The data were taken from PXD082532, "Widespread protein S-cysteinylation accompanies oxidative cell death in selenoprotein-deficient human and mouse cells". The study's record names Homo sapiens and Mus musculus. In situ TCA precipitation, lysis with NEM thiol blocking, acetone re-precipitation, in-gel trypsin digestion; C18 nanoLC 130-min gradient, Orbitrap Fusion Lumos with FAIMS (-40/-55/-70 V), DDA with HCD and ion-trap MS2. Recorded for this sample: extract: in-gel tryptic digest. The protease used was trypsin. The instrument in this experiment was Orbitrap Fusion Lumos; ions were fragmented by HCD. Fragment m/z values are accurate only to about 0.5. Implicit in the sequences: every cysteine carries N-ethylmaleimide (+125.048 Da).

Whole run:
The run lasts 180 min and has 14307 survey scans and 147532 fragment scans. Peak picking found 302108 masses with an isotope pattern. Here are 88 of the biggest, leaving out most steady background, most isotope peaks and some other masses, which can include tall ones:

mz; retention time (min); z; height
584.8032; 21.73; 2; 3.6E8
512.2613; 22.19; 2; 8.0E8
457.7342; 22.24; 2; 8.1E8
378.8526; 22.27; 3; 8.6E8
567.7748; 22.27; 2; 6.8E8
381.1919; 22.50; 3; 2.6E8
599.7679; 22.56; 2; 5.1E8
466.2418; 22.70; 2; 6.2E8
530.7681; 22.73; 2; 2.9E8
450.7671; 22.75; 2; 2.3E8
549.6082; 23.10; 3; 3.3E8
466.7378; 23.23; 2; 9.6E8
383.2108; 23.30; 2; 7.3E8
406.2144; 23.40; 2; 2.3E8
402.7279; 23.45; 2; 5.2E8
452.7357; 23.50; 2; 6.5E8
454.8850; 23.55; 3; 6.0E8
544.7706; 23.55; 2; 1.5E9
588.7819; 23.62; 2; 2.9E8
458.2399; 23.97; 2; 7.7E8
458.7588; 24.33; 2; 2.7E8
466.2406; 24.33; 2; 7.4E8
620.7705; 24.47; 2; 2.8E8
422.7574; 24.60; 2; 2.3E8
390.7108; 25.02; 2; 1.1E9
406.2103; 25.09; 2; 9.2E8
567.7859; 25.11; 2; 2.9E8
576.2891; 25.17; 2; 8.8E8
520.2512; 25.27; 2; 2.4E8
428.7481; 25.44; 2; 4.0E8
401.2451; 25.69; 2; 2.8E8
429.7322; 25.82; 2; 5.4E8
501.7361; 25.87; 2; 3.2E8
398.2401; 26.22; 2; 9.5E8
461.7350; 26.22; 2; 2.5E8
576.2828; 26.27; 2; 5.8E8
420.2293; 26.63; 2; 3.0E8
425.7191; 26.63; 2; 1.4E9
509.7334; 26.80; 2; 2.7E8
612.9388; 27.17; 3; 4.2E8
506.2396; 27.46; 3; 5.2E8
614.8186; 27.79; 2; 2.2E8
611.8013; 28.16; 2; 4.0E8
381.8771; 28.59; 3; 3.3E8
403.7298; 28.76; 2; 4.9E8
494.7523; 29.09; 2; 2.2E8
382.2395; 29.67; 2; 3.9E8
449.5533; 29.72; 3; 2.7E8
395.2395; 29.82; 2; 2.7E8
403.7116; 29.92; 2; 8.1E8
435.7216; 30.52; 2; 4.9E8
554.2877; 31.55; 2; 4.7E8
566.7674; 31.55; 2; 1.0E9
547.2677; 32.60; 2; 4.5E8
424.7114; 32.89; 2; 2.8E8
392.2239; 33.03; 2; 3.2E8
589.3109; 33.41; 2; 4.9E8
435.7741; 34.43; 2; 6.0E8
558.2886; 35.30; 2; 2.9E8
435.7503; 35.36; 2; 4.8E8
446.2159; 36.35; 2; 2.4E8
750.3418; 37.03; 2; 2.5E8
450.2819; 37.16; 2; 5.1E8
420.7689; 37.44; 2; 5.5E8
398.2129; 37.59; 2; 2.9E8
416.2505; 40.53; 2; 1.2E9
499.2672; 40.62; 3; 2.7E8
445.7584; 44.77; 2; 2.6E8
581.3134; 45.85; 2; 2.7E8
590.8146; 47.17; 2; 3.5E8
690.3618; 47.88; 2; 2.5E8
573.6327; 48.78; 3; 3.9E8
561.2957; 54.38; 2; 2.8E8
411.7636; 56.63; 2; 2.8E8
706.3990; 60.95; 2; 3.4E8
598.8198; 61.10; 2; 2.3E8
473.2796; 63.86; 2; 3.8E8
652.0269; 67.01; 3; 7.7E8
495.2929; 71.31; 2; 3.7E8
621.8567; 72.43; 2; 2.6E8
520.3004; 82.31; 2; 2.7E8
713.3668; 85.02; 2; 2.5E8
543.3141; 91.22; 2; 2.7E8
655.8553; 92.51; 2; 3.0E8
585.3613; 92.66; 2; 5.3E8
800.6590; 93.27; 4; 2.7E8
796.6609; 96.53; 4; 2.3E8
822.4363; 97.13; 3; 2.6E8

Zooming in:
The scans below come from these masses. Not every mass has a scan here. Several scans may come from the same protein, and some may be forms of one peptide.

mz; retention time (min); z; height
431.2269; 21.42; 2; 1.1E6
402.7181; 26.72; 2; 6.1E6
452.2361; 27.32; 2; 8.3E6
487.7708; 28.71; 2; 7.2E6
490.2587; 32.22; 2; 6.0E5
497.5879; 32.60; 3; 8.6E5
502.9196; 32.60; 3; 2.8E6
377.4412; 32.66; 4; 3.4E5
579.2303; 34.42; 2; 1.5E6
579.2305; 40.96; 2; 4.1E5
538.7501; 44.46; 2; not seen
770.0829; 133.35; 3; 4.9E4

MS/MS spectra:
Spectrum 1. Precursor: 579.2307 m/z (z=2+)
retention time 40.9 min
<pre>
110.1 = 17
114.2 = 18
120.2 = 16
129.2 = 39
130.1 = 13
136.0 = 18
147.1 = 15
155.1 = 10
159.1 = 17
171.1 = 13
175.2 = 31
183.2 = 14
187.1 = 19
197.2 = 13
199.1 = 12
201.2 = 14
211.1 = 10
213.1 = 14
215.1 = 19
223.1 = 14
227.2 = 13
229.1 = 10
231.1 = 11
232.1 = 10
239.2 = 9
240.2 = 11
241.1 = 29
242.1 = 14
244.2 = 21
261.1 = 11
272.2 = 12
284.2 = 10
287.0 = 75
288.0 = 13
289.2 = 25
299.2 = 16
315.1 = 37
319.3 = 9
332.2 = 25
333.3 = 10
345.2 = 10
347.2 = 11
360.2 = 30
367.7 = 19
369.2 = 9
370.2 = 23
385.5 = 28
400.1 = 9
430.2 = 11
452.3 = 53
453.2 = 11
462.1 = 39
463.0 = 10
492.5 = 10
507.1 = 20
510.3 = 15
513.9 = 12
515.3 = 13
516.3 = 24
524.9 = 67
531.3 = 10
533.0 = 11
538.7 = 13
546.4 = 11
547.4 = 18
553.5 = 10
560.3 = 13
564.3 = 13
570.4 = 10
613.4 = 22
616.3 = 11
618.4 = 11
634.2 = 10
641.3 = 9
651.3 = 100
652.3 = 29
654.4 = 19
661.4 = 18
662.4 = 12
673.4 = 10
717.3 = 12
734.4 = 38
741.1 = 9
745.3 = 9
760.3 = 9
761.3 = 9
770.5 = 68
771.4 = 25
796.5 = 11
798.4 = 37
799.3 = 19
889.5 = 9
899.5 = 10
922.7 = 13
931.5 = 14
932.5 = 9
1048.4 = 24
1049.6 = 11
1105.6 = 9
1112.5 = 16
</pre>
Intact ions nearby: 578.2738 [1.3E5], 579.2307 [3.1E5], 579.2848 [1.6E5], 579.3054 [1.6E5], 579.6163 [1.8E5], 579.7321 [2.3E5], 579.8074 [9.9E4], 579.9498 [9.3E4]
Peak annotations: 175.2 y1 +R, 289.2 y2 +N, 452.3 y3 +Y, 651.3 y5 +AQ, 798.4 y6 +M(ox), 360.2 b2 +CM, 507.1 b3 +M(ox), 272.2 y2-NH3, 332.2 a2, 570.4 p-H2O^2+, 136.0 Y immonium, 453.2 y3 13C, 652.3 y5 13C, 799.3 y6 13C
Ranking:
  CMM(ox)AQYNR: confident, 98%
Protein: Stress-induced-phosphoprotein 1 (STIP1, P31948, Homo sapiens)

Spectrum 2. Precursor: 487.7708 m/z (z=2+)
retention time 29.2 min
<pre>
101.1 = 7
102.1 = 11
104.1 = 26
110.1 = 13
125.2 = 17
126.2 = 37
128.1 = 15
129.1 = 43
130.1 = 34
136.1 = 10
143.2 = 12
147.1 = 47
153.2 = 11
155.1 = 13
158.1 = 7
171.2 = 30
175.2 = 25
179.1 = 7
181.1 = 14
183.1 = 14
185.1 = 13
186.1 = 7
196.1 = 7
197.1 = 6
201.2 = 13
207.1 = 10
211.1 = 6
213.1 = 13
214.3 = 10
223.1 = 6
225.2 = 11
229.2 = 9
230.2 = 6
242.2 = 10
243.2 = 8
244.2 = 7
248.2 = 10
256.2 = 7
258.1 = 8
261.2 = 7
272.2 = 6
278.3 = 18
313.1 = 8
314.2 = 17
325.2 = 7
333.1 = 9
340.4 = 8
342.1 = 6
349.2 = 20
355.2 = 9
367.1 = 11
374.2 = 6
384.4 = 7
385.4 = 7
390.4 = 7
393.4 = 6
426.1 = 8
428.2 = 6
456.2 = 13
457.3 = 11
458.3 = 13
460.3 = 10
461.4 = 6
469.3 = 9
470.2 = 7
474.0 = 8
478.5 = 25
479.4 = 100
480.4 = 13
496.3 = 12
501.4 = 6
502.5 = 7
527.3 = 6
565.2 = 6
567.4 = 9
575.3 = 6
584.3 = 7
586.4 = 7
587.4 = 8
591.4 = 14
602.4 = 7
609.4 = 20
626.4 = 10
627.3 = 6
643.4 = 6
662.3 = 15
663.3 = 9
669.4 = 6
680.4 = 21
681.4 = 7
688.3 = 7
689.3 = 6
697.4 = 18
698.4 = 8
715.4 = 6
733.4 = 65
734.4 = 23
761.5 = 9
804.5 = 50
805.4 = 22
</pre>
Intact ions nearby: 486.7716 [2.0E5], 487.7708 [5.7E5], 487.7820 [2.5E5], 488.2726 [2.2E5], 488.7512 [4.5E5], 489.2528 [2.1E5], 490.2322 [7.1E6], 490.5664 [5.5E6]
Peak annotations: 147.1 y1 +K, 278.3 y2 +M, 349.2 y3 +A, 591.4 y5 +LE, 662.3 y6 +A, 733.4 y7 +A, 804.5 y8 +A, 171.2 b1 +(ac)-K, 242.2 b2 +A, 384.4 b4 +AA, 626.4 b6 +LE, 697.4 b7 +A, 129.1 y1-H2O, 261.2 y2-NH3, 715.4 y7-H2O, 225.2 b2-NH3, 609.4 b6-NH3, 680.4 b7-NH3, 143.2 a1, 104.1 M immonium, 627.3 b6 13C, 681.4 b7-NH3 13C, 698.4 b7 13C, 734.4 y7 13C, 805.4 y8 13C
Ranking:
  (ac)-KAAALEAMK: fairly confident, 90%
Protein: Stress-induced-phosphoprotein 1 (STIP1, P31948, Homo sapiens)

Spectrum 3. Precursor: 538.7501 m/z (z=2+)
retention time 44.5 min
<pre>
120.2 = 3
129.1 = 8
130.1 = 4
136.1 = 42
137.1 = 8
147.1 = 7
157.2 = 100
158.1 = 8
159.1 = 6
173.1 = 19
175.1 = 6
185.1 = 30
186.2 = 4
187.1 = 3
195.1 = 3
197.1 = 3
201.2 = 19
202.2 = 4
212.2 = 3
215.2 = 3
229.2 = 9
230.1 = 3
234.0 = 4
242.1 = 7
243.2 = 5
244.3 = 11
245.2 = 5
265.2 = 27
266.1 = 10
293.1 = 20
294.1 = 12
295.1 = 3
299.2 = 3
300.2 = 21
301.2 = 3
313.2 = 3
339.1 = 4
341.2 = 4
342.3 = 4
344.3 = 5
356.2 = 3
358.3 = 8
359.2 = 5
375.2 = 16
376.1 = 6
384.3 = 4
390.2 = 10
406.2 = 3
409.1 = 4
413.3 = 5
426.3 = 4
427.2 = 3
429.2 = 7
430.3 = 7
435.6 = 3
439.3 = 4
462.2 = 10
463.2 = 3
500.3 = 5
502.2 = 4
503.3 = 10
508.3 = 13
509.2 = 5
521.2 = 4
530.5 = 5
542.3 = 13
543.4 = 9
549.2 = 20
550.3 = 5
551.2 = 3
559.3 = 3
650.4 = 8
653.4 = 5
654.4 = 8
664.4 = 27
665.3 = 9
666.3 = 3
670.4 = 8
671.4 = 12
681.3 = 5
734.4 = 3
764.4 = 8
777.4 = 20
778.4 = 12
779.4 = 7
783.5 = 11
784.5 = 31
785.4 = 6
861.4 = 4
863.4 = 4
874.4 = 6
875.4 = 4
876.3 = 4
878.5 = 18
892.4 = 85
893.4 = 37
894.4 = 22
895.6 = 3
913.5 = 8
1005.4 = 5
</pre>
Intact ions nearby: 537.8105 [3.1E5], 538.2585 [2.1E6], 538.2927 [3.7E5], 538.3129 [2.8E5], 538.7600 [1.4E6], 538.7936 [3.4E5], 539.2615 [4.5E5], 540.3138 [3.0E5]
Peak annotations: 147.1 y1 +K, 375.2 y2 +C, 462.2 y3 +S, 549.2 y4 +S, 664.4 y5 +D, 777.4 y6 +L, 892.4 y7 +D, 1005.4 y8 +L, 503.3 y8^2+, 185.1 b2 +AL, 300.2 b3 +D, 413.3 b4 +L, 129.1 y1-H2O, 874.4 y7-H2O, 157.2 a2, 500.3 a5, 463.2 y3 13C, 550.3 y4 13C, 665.3 y5 13C, 778.4 y6 13C, 893.4 y7 13C
Ranking:
  ALDLDSSCK: confident, 99%
Protein: Stress-induced-phosphoprotein 1 (STIP1, P31948, Homo sapiens)

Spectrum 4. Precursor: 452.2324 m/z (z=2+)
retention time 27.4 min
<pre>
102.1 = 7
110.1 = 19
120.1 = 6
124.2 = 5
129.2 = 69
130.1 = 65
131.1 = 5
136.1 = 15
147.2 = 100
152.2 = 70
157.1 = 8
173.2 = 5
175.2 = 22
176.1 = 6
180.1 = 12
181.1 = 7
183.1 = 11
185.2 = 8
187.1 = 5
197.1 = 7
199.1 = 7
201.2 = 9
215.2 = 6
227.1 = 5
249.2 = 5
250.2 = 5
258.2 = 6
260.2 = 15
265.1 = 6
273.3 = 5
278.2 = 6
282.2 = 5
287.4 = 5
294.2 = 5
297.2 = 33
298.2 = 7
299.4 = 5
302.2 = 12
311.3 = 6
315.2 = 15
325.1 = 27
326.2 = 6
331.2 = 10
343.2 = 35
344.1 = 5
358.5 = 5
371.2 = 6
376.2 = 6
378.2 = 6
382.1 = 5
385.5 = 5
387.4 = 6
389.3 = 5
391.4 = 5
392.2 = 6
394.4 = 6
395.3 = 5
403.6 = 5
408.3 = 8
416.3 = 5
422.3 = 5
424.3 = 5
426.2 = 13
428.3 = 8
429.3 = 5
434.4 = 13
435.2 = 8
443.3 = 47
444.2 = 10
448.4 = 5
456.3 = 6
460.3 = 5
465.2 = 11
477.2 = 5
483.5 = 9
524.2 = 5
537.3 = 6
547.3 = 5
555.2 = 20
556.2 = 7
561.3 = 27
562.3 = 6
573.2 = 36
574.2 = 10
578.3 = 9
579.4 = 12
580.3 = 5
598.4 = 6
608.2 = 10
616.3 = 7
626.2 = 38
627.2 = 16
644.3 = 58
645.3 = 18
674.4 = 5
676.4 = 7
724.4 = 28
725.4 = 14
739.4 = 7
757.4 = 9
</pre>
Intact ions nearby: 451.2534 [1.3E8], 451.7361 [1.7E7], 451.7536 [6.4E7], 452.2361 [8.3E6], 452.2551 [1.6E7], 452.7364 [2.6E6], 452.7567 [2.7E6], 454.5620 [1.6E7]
Peak annotations: 147.2 y1 +K, 260.2 y2 +I, 331.2 y3 +A, 460.3 y4 +E, 561.3 y5 +T, 724.4 y6 +Y, 180.1 b1 +(ac)-H, 343.2 b2 +Y, 444.2 b3 +T, 573.2 b4 +E, 644.3 b5 +A, 757.4 b6 +I, 129.2 y1-H2O, 325.1 b2-H2O, 426.2 b3-H2O, 555.2 b4-H2O, 626.2 b5-H2O, 739.4 b6-H2O, 152.2 a1, 315.2 a2, 443.3 p-H2O^2+, 110.1 H immonium, 136.1 Y immonium, 556.2 b4-H2O 13C, 562.3 y5 13C, 574.2 b4 13C, 627.2 b5-H2O 13C, 645.3 b5 13C, 725.4 y6 13C
Ranking:
  (ac)-HYTEAIK: fairly confident, 90%
Protein: Stress-induced-phosphoprotein 1 (STIP1, P31948, Homo sapiens)

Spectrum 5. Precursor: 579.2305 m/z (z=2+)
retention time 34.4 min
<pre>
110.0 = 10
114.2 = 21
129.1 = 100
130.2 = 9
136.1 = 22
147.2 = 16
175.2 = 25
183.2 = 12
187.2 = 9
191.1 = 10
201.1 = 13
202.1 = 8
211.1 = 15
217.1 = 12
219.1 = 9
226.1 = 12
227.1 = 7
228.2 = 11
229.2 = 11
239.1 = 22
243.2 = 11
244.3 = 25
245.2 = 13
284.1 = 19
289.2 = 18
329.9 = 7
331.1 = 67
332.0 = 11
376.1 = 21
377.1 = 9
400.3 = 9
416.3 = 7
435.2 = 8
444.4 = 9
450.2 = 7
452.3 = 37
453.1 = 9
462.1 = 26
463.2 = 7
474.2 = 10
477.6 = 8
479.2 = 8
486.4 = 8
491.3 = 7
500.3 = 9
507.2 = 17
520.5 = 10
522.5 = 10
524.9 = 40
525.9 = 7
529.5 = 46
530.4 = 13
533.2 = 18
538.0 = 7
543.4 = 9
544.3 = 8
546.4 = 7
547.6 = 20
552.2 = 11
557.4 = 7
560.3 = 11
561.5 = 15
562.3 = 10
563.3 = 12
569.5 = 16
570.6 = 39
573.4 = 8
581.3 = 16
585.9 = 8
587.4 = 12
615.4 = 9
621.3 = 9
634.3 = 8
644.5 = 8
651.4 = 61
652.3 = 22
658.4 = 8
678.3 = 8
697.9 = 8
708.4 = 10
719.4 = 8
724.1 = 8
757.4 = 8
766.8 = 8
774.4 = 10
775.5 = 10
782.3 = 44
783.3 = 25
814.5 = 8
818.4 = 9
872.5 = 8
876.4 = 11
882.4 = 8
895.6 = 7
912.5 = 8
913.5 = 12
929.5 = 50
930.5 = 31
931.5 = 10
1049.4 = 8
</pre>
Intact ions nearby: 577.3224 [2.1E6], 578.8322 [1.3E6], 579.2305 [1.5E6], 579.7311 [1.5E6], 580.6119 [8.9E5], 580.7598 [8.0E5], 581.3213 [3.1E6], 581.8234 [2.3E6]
The same precursor as scan 1, but 7 min earlier. A modification may sit on another residue here, which would move the fragments between the two sites. The peaks in common include scan 1's b3, y1, y2, y3 and y5.
Peak annotations: 175.2 y1 +R, 289.2 y2 +N, 452.3 y3 +Y, 651.4 y5 +AQ, 782.3 y6 +M, 929.5 y7 +M(ox), 376.1 b2 +CM(ox), 507.2 b3 +M, 563.3 y4-NH3, 634.3 y5-NH3, 560.3 b4-H2O, 201.1 a1, 479.2 a3, 678.3 a5, 570.6 p-H2O^2+, 136.1 Y immonium, 453.1 y3 13C, 652.3 y5 13C, 783.3 y6 13C, 930.5 y7 13C
Ranking:
  CM(ox)MAQYNR: confident, 99%
Protein: Stress-induced-phosphoprotein 1 (STIP1, P31948, Homo sapiens)

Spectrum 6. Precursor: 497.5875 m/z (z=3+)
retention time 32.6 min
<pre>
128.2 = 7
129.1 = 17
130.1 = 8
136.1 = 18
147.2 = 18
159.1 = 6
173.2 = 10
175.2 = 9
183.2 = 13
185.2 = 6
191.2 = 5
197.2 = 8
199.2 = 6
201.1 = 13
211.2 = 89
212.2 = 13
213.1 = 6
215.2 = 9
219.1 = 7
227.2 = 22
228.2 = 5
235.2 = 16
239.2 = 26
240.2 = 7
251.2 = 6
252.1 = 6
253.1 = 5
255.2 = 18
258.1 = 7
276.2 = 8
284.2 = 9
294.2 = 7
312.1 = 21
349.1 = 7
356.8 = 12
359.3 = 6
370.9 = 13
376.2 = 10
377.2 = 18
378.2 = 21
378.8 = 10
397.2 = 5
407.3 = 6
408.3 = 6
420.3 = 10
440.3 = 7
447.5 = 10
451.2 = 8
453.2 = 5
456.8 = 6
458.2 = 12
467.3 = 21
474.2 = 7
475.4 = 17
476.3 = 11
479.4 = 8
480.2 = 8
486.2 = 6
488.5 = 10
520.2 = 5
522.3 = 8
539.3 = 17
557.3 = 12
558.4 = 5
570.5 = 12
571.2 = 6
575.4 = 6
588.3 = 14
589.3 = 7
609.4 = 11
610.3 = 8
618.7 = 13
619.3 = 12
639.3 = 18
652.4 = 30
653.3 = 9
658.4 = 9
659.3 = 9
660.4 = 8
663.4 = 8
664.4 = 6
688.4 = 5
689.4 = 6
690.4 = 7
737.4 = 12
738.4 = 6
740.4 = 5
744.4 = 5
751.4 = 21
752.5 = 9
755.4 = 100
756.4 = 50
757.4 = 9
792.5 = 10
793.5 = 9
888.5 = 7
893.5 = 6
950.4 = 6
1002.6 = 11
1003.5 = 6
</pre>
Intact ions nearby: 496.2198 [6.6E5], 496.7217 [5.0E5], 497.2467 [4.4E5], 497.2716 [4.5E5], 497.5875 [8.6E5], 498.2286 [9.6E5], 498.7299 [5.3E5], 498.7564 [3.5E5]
Peak annotations: 175.2 y1 +R, 376.2 y3 +SN, 539.3 y4 +Y, 652.4 y5 +L, 751.4 y6 +V, 888.5 y7 +H, 1002.6 y8 +N, 570.5 y9^2+ +H, 618.7 y10^2+ +P, 255.2 b2 +(+26)-LD, 740.4 b6, 370.9 b6^2+, 420.3 b7^2+ +V, 522.3 y4-NH3, 227.2 a2, 136.1 Y immonium, 653.3 y5 13C, 752.5 y6 13C, 1003.5 y8 13C
Ranking:
  (+26)-LDPHNHVLYSNR: leaning, 65%
Protein: Stress-induced-phosphoprotein 1 (STIP1, P31948, Homo sapiens), if the peptide is right

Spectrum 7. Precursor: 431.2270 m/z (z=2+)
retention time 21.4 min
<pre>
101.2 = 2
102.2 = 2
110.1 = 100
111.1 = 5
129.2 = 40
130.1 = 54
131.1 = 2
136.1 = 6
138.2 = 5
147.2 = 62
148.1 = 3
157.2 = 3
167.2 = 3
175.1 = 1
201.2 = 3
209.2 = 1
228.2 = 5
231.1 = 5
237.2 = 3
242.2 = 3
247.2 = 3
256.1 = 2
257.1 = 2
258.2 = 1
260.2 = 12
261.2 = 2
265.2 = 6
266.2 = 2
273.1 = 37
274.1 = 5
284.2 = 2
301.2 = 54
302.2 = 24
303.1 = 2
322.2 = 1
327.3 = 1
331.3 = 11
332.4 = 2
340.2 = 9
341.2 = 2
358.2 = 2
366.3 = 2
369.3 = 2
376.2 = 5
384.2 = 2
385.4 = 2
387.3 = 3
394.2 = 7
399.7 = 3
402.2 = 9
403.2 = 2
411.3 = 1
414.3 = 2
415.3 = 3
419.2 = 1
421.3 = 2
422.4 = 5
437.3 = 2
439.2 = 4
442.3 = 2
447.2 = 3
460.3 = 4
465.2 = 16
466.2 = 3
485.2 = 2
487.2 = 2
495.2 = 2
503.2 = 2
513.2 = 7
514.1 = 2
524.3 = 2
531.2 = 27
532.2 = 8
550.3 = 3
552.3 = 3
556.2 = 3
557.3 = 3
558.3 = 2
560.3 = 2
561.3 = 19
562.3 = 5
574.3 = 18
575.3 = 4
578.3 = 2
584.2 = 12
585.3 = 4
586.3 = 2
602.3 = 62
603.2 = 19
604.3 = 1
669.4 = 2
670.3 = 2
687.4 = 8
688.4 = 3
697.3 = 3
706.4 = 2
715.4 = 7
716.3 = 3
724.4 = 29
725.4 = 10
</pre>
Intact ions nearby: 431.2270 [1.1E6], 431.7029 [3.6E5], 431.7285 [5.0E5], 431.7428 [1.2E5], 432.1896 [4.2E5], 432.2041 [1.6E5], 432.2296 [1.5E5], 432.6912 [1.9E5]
Against scan 4, the neutral mass is about 42.01 Da lighter. The peaks in common include that scan's y1, y2, y3, y4, y5 and y6. Moved by the same mass: scan 4's b2 to 301.2, b3 to 402.2, b4 to 531.2, b5 to 602.3, b6 to 715.4.
Peak annotations: 147.2 y1 +K, 260.2 y2 +I, 331.3 y3 +A, 460.3 y4 +E, 561.3 y5 +T, 724.4 y6 +Y, 301.2 b2 +HY, 402.2 b3 +T, 531.2 b4 +E, 602.3 b5 +A, 715.4 b6 +I, 129.2 y1-H2O, 130.1 y1-NH3, 242.2 y2-H2O, 384.2 b3-H2O, 513.2 b4-H2O, 584.2 b5-H2O, 697.3 b6-H2O, 273.1 a2, 574.3 a5, 687.4 a6, 136.1 Y immonium, 403.2 b3 13C, 514.1 b4-H2O 13C, 532.2 b4 13C, 562.3 y5 13C, 585.3 b5-H2O 13C, 603.2 b5 13C, 716.3 b6 13C, 725.4 y6 13C
Ranking:
  HYTEAIK: confident, 99%
Protein: Stress-induced-phosphoprotein 1 (STIP1, P31948, Homo sapiens)

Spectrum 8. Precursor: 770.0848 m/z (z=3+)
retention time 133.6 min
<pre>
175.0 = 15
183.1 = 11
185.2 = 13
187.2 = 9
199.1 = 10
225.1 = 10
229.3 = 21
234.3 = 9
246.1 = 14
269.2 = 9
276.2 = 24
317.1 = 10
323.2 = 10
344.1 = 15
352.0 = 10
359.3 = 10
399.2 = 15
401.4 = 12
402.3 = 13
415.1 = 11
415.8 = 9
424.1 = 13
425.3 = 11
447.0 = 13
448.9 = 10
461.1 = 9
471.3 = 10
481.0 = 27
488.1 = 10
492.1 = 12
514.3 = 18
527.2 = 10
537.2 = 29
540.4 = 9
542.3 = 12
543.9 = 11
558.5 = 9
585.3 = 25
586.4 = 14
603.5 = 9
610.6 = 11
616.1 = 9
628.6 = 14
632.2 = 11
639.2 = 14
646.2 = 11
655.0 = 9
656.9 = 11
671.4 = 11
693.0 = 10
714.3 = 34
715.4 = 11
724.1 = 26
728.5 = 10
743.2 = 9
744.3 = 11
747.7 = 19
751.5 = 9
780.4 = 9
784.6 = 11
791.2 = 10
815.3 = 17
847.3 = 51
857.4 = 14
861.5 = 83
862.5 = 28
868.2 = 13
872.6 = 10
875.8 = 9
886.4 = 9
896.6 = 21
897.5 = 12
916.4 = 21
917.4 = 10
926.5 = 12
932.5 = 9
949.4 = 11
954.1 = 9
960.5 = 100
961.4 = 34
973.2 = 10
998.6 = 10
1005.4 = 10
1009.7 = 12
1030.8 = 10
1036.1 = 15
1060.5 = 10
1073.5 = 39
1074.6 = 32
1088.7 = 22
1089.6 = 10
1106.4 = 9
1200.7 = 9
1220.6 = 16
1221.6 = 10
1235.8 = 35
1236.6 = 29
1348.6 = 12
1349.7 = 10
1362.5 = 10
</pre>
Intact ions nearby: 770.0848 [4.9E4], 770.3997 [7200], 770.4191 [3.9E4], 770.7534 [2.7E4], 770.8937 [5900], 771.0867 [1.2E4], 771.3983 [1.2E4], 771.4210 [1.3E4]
Peak annotations: 175.0 y1 +R, 401.4 y3 +LL, 514.3 y4 +I, 585.3 y5 +A, 714.3 y6 +E, 861.5 y7 +F, 960.5 y8 +V, 1088.7 y9 +Q, 1235.8 y10 +F, 847.3 b7, 424.1 b7^2+, 1073.5 b9 +LI, 537.2 b9^2+, 1220.6 b10 +F, 1348.6 b11 +Q, 481.0 y8^2+ or b8^2+, 715.4 y6 13C, 961.4 y8 13C, 1074.6 b9 13C, 1089.6 y9 13C, 1221.6 b10 13C, 1236.6 y10 13C, 1349.7 b11 13C
Ranking:
  RPESETM(ox)LIFQVFEAILLR: confident, 99%
Protein: Nucleolar pre-ribosomal-associated protein 1 (URB1, O60287, Homo sapiens)

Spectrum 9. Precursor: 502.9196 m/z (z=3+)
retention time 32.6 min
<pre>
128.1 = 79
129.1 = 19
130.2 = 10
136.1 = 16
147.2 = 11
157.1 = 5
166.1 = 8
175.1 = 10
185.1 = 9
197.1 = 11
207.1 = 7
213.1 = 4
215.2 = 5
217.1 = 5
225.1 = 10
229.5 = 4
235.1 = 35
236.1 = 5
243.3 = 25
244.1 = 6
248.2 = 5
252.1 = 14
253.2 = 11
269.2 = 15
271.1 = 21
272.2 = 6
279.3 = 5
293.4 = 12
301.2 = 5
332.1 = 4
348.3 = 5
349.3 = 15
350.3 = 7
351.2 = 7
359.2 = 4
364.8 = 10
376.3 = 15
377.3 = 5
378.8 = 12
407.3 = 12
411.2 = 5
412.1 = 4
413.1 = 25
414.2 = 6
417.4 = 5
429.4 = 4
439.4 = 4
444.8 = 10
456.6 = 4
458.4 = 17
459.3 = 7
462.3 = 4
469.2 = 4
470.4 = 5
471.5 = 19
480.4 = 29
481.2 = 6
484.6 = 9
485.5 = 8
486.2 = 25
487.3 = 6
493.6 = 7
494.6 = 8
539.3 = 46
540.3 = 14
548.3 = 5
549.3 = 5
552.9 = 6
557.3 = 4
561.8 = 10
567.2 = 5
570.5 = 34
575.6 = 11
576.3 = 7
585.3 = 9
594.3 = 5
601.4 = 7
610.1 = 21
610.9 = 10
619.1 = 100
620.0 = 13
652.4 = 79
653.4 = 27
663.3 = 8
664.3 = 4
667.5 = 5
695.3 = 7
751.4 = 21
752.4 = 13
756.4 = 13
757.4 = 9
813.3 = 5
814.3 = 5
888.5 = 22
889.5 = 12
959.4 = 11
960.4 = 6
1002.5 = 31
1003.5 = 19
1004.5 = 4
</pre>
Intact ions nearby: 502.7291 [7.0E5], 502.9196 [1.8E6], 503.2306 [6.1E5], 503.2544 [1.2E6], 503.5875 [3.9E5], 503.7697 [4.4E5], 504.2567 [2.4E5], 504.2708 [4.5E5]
Peak annotations: 175.1 y1 +R, 376.3 y3 +SN, 539.3 y4 +Y, 652.4 y5 +L, 751.4 y6 +V, 888.5 y7 +H, 444.8 y7^2+, 1002.5 y8 +N, 570.5 y9^2+ +H, 619.1 y10^2+ +P, 271.1 b2 +(ac)-LD, 756.4 b6, 378.8 b6^2+, 157.1 y1-H2O, 359.2 y3-NH3, 128.1 a1, 610.1 b10^2+ or y10-H2O^2+, 136.1 Y immonium, 377.3 y3 13C, 540.3 y4 13C, 653.4 y5 13C, 752.4 y6 13C, 889.5 y7 13C, 1003.5 y8 13C
Ranking:
  (ac)-LDPHNHVLYSNR: fairly confident, 85%
Protein: Stress-induced-phosphoprotein 1 (STIP1, P31948, Homo sapiens)

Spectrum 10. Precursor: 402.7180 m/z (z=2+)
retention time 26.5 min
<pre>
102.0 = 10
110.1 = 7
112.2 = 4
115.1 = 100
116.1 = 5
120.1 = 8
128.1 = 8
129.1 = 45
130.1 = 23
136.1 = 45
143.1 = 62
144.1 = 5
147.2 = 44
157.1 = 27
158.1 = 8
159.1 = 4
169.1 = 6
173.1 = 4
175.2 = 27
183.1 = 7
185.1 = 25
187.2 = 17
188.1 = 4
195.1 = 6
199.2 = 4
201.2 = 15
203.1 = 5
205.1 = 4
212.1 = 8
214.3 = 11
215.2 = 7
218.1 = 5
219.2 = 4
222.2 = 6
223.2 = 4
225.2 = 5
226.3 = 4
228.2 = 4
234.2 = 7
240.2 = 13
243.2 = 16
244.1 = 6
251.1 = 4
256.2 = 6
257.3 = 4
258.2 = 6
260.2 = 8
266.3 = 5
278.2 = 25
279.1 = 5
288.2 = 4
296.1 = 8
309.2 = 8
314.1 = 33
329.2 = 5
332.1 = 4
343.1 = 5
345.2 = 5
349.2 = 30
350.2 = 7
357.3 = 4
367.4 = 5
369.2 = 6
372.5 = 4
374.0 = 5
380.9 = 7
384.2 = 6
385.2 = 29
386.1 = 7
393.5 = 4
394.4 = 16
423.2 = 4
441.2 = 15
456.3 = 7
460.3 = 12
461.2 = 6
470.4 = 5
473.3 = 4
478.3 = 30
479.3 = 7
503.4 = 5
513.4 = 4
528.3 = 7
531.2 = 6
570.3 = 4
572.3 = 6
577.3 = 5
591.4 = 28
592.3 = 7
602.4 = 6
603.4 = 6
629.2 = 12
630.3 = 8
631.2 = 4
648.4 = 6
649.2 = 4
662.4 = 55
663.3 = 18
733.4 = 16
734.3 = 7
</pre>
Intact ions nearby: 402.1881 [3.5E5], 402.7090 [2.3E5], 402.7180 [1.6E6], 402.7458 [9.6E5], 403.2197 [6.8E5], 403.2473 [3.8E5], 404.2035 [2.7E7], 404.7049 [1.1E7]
Compared with scan 2, this peptide measures about 170.11 Da lighter. Shared peaks include that scan's y1, y2, y3, y5, y6 and y7. Shifted by that mass: that scan's b4 to 214.3 (b3 here), b6 to 456.3 (b5 here).
Peak annotations: 147.2 y1 +K, 278.2 y2 +M, 349.2 y3 +A, 478.3 y4 +E, 591.4 y5 +L, 662.4 y6 +A, 733.4 y7 +A, 143.1 b2 +AA, 214.3 b3 +A, 456.3 b5 +LE, 129.1 y1-H2O, 260.2 y2-H2O, 460.3 y4-H2O, 309.2 b4-H2O, 115.1 a2, 350.2 y3 13C, 479.3 y4 13C, 592.3 y5 13C, 663.3 y6 13C, 734.3 y7 13C
Ranking:
  AAALEAMK: confident, 99%
Protein: Stress-induced-phosphoprotein 1 (STIP1, P31948, Homo sapiens)

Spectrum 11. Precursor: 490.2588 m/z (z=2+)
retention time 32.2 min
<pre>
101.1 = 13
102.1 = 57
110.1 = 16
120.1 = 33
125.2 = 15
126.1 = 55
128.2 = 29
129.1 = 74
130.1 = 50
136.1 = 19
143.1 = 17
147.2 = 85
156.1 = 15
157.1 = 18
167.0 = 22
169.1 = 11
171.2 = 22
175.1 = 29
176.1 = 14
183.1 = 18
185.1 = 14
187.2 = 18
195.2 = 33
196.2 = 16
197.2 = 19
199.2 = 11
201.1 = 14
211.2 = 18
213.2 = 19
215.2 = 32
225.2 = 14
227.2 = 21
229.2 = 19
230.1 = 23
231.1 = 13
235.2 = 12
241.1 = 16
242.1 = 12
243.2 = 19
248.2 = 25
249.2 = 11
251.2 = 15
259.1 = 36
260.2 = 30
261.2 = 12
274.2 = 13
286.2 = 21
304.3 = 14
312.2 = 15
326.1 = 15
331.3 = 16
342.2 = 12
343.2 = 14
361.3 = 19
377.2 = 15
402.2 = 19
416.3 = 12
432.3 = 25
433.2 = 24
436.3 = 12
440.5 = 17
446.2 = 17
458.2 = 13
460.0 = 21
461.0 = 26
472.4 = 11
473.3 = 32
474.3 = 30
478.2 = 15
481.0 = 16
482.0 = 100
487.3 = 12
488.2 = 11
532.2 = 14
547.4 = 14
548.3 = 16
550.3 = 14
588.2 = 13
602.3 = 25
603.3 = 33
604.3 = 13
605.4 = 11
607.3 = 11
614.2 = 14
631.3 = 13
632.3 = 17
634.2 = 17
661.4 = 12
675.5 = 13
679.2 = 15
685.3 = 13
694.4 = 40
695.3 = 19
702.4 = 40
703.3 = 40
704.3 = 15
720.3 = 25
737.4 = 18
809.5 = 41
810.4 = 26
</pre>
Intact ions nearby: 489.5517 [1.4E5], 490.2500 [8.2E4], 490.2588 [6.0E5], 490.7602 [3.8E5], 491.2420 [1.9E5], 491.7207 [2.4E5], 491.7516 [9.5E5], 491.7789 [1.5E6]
Peak annotations: 147.2 y1 +K, 331.3 y3 +AL, 432.3 y4 +T, 547.4 y5 +D, 694.4 y6 +F, 809.5 y7 +D, 171.2 b1 +(ac)-K, 286.2 b2 +D, 433.2 b3 +F, 548.3 b4 +D, 720.3 b6 +TA, 129.1 y1-H2O, 243.2 y2-NH3, 416.3 b3-NH3, 631.3 b5-H2O, 632.3 b5-NH3, 702.4 b6-H2O, 143.1 a1, 120.1 F immonium, 695.3 y6 13C, 810.4 y7 13C
Ranking:
  (ac)-KDFDTALK: fairly confident, 90%
Protein: Stress-induced-phosphoprotein 1 (STIP1, P31948, Homo sapiens)

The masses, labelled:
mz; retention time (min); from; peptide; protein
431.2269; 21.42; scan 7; HYTEAIK; STIP1
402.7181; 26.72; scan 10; AAALEAMK; STIP1
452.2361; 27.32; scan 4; (ac)-HYTEAIK; STIP1
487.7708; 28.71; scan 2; (ac)-KAAALEAMK; STIP1
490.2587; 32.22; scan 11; (ac)-KDFDTALK; STIP1
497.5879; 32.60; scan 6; (+26)-LDPHNHVLYSNR (uncertain); STIP1, if the peptide is right
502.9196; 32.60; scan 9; (ac)-LDPHNHVLYSNR; STIP1
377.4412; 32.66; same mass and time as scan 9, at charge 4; (ac)-LDPHNHVLYSNR; STIP1
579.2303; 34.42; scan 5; CM(ox)MAQYNR; STIP1
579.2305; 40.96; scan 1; CMM(ox)AQYNR; STIP1
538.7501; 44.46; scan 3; ALDLDSSCK; STIP1
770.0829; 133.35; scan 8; RPESETM(ox)LIFQVFEAILLR; URB1

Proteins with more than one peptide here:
- Scans 1, 2, 3, 4, 5, 7, 9, 10 and 11: 7 peptides of Stress-induced-phosphoprotein 1 (STIP1, P31948, Homo sapiens). These scans cover residues 33-44, 239-246, 382-388, 434-442, 454-462 and 471-478 of its 543 residues. Scan 6 may belong here too.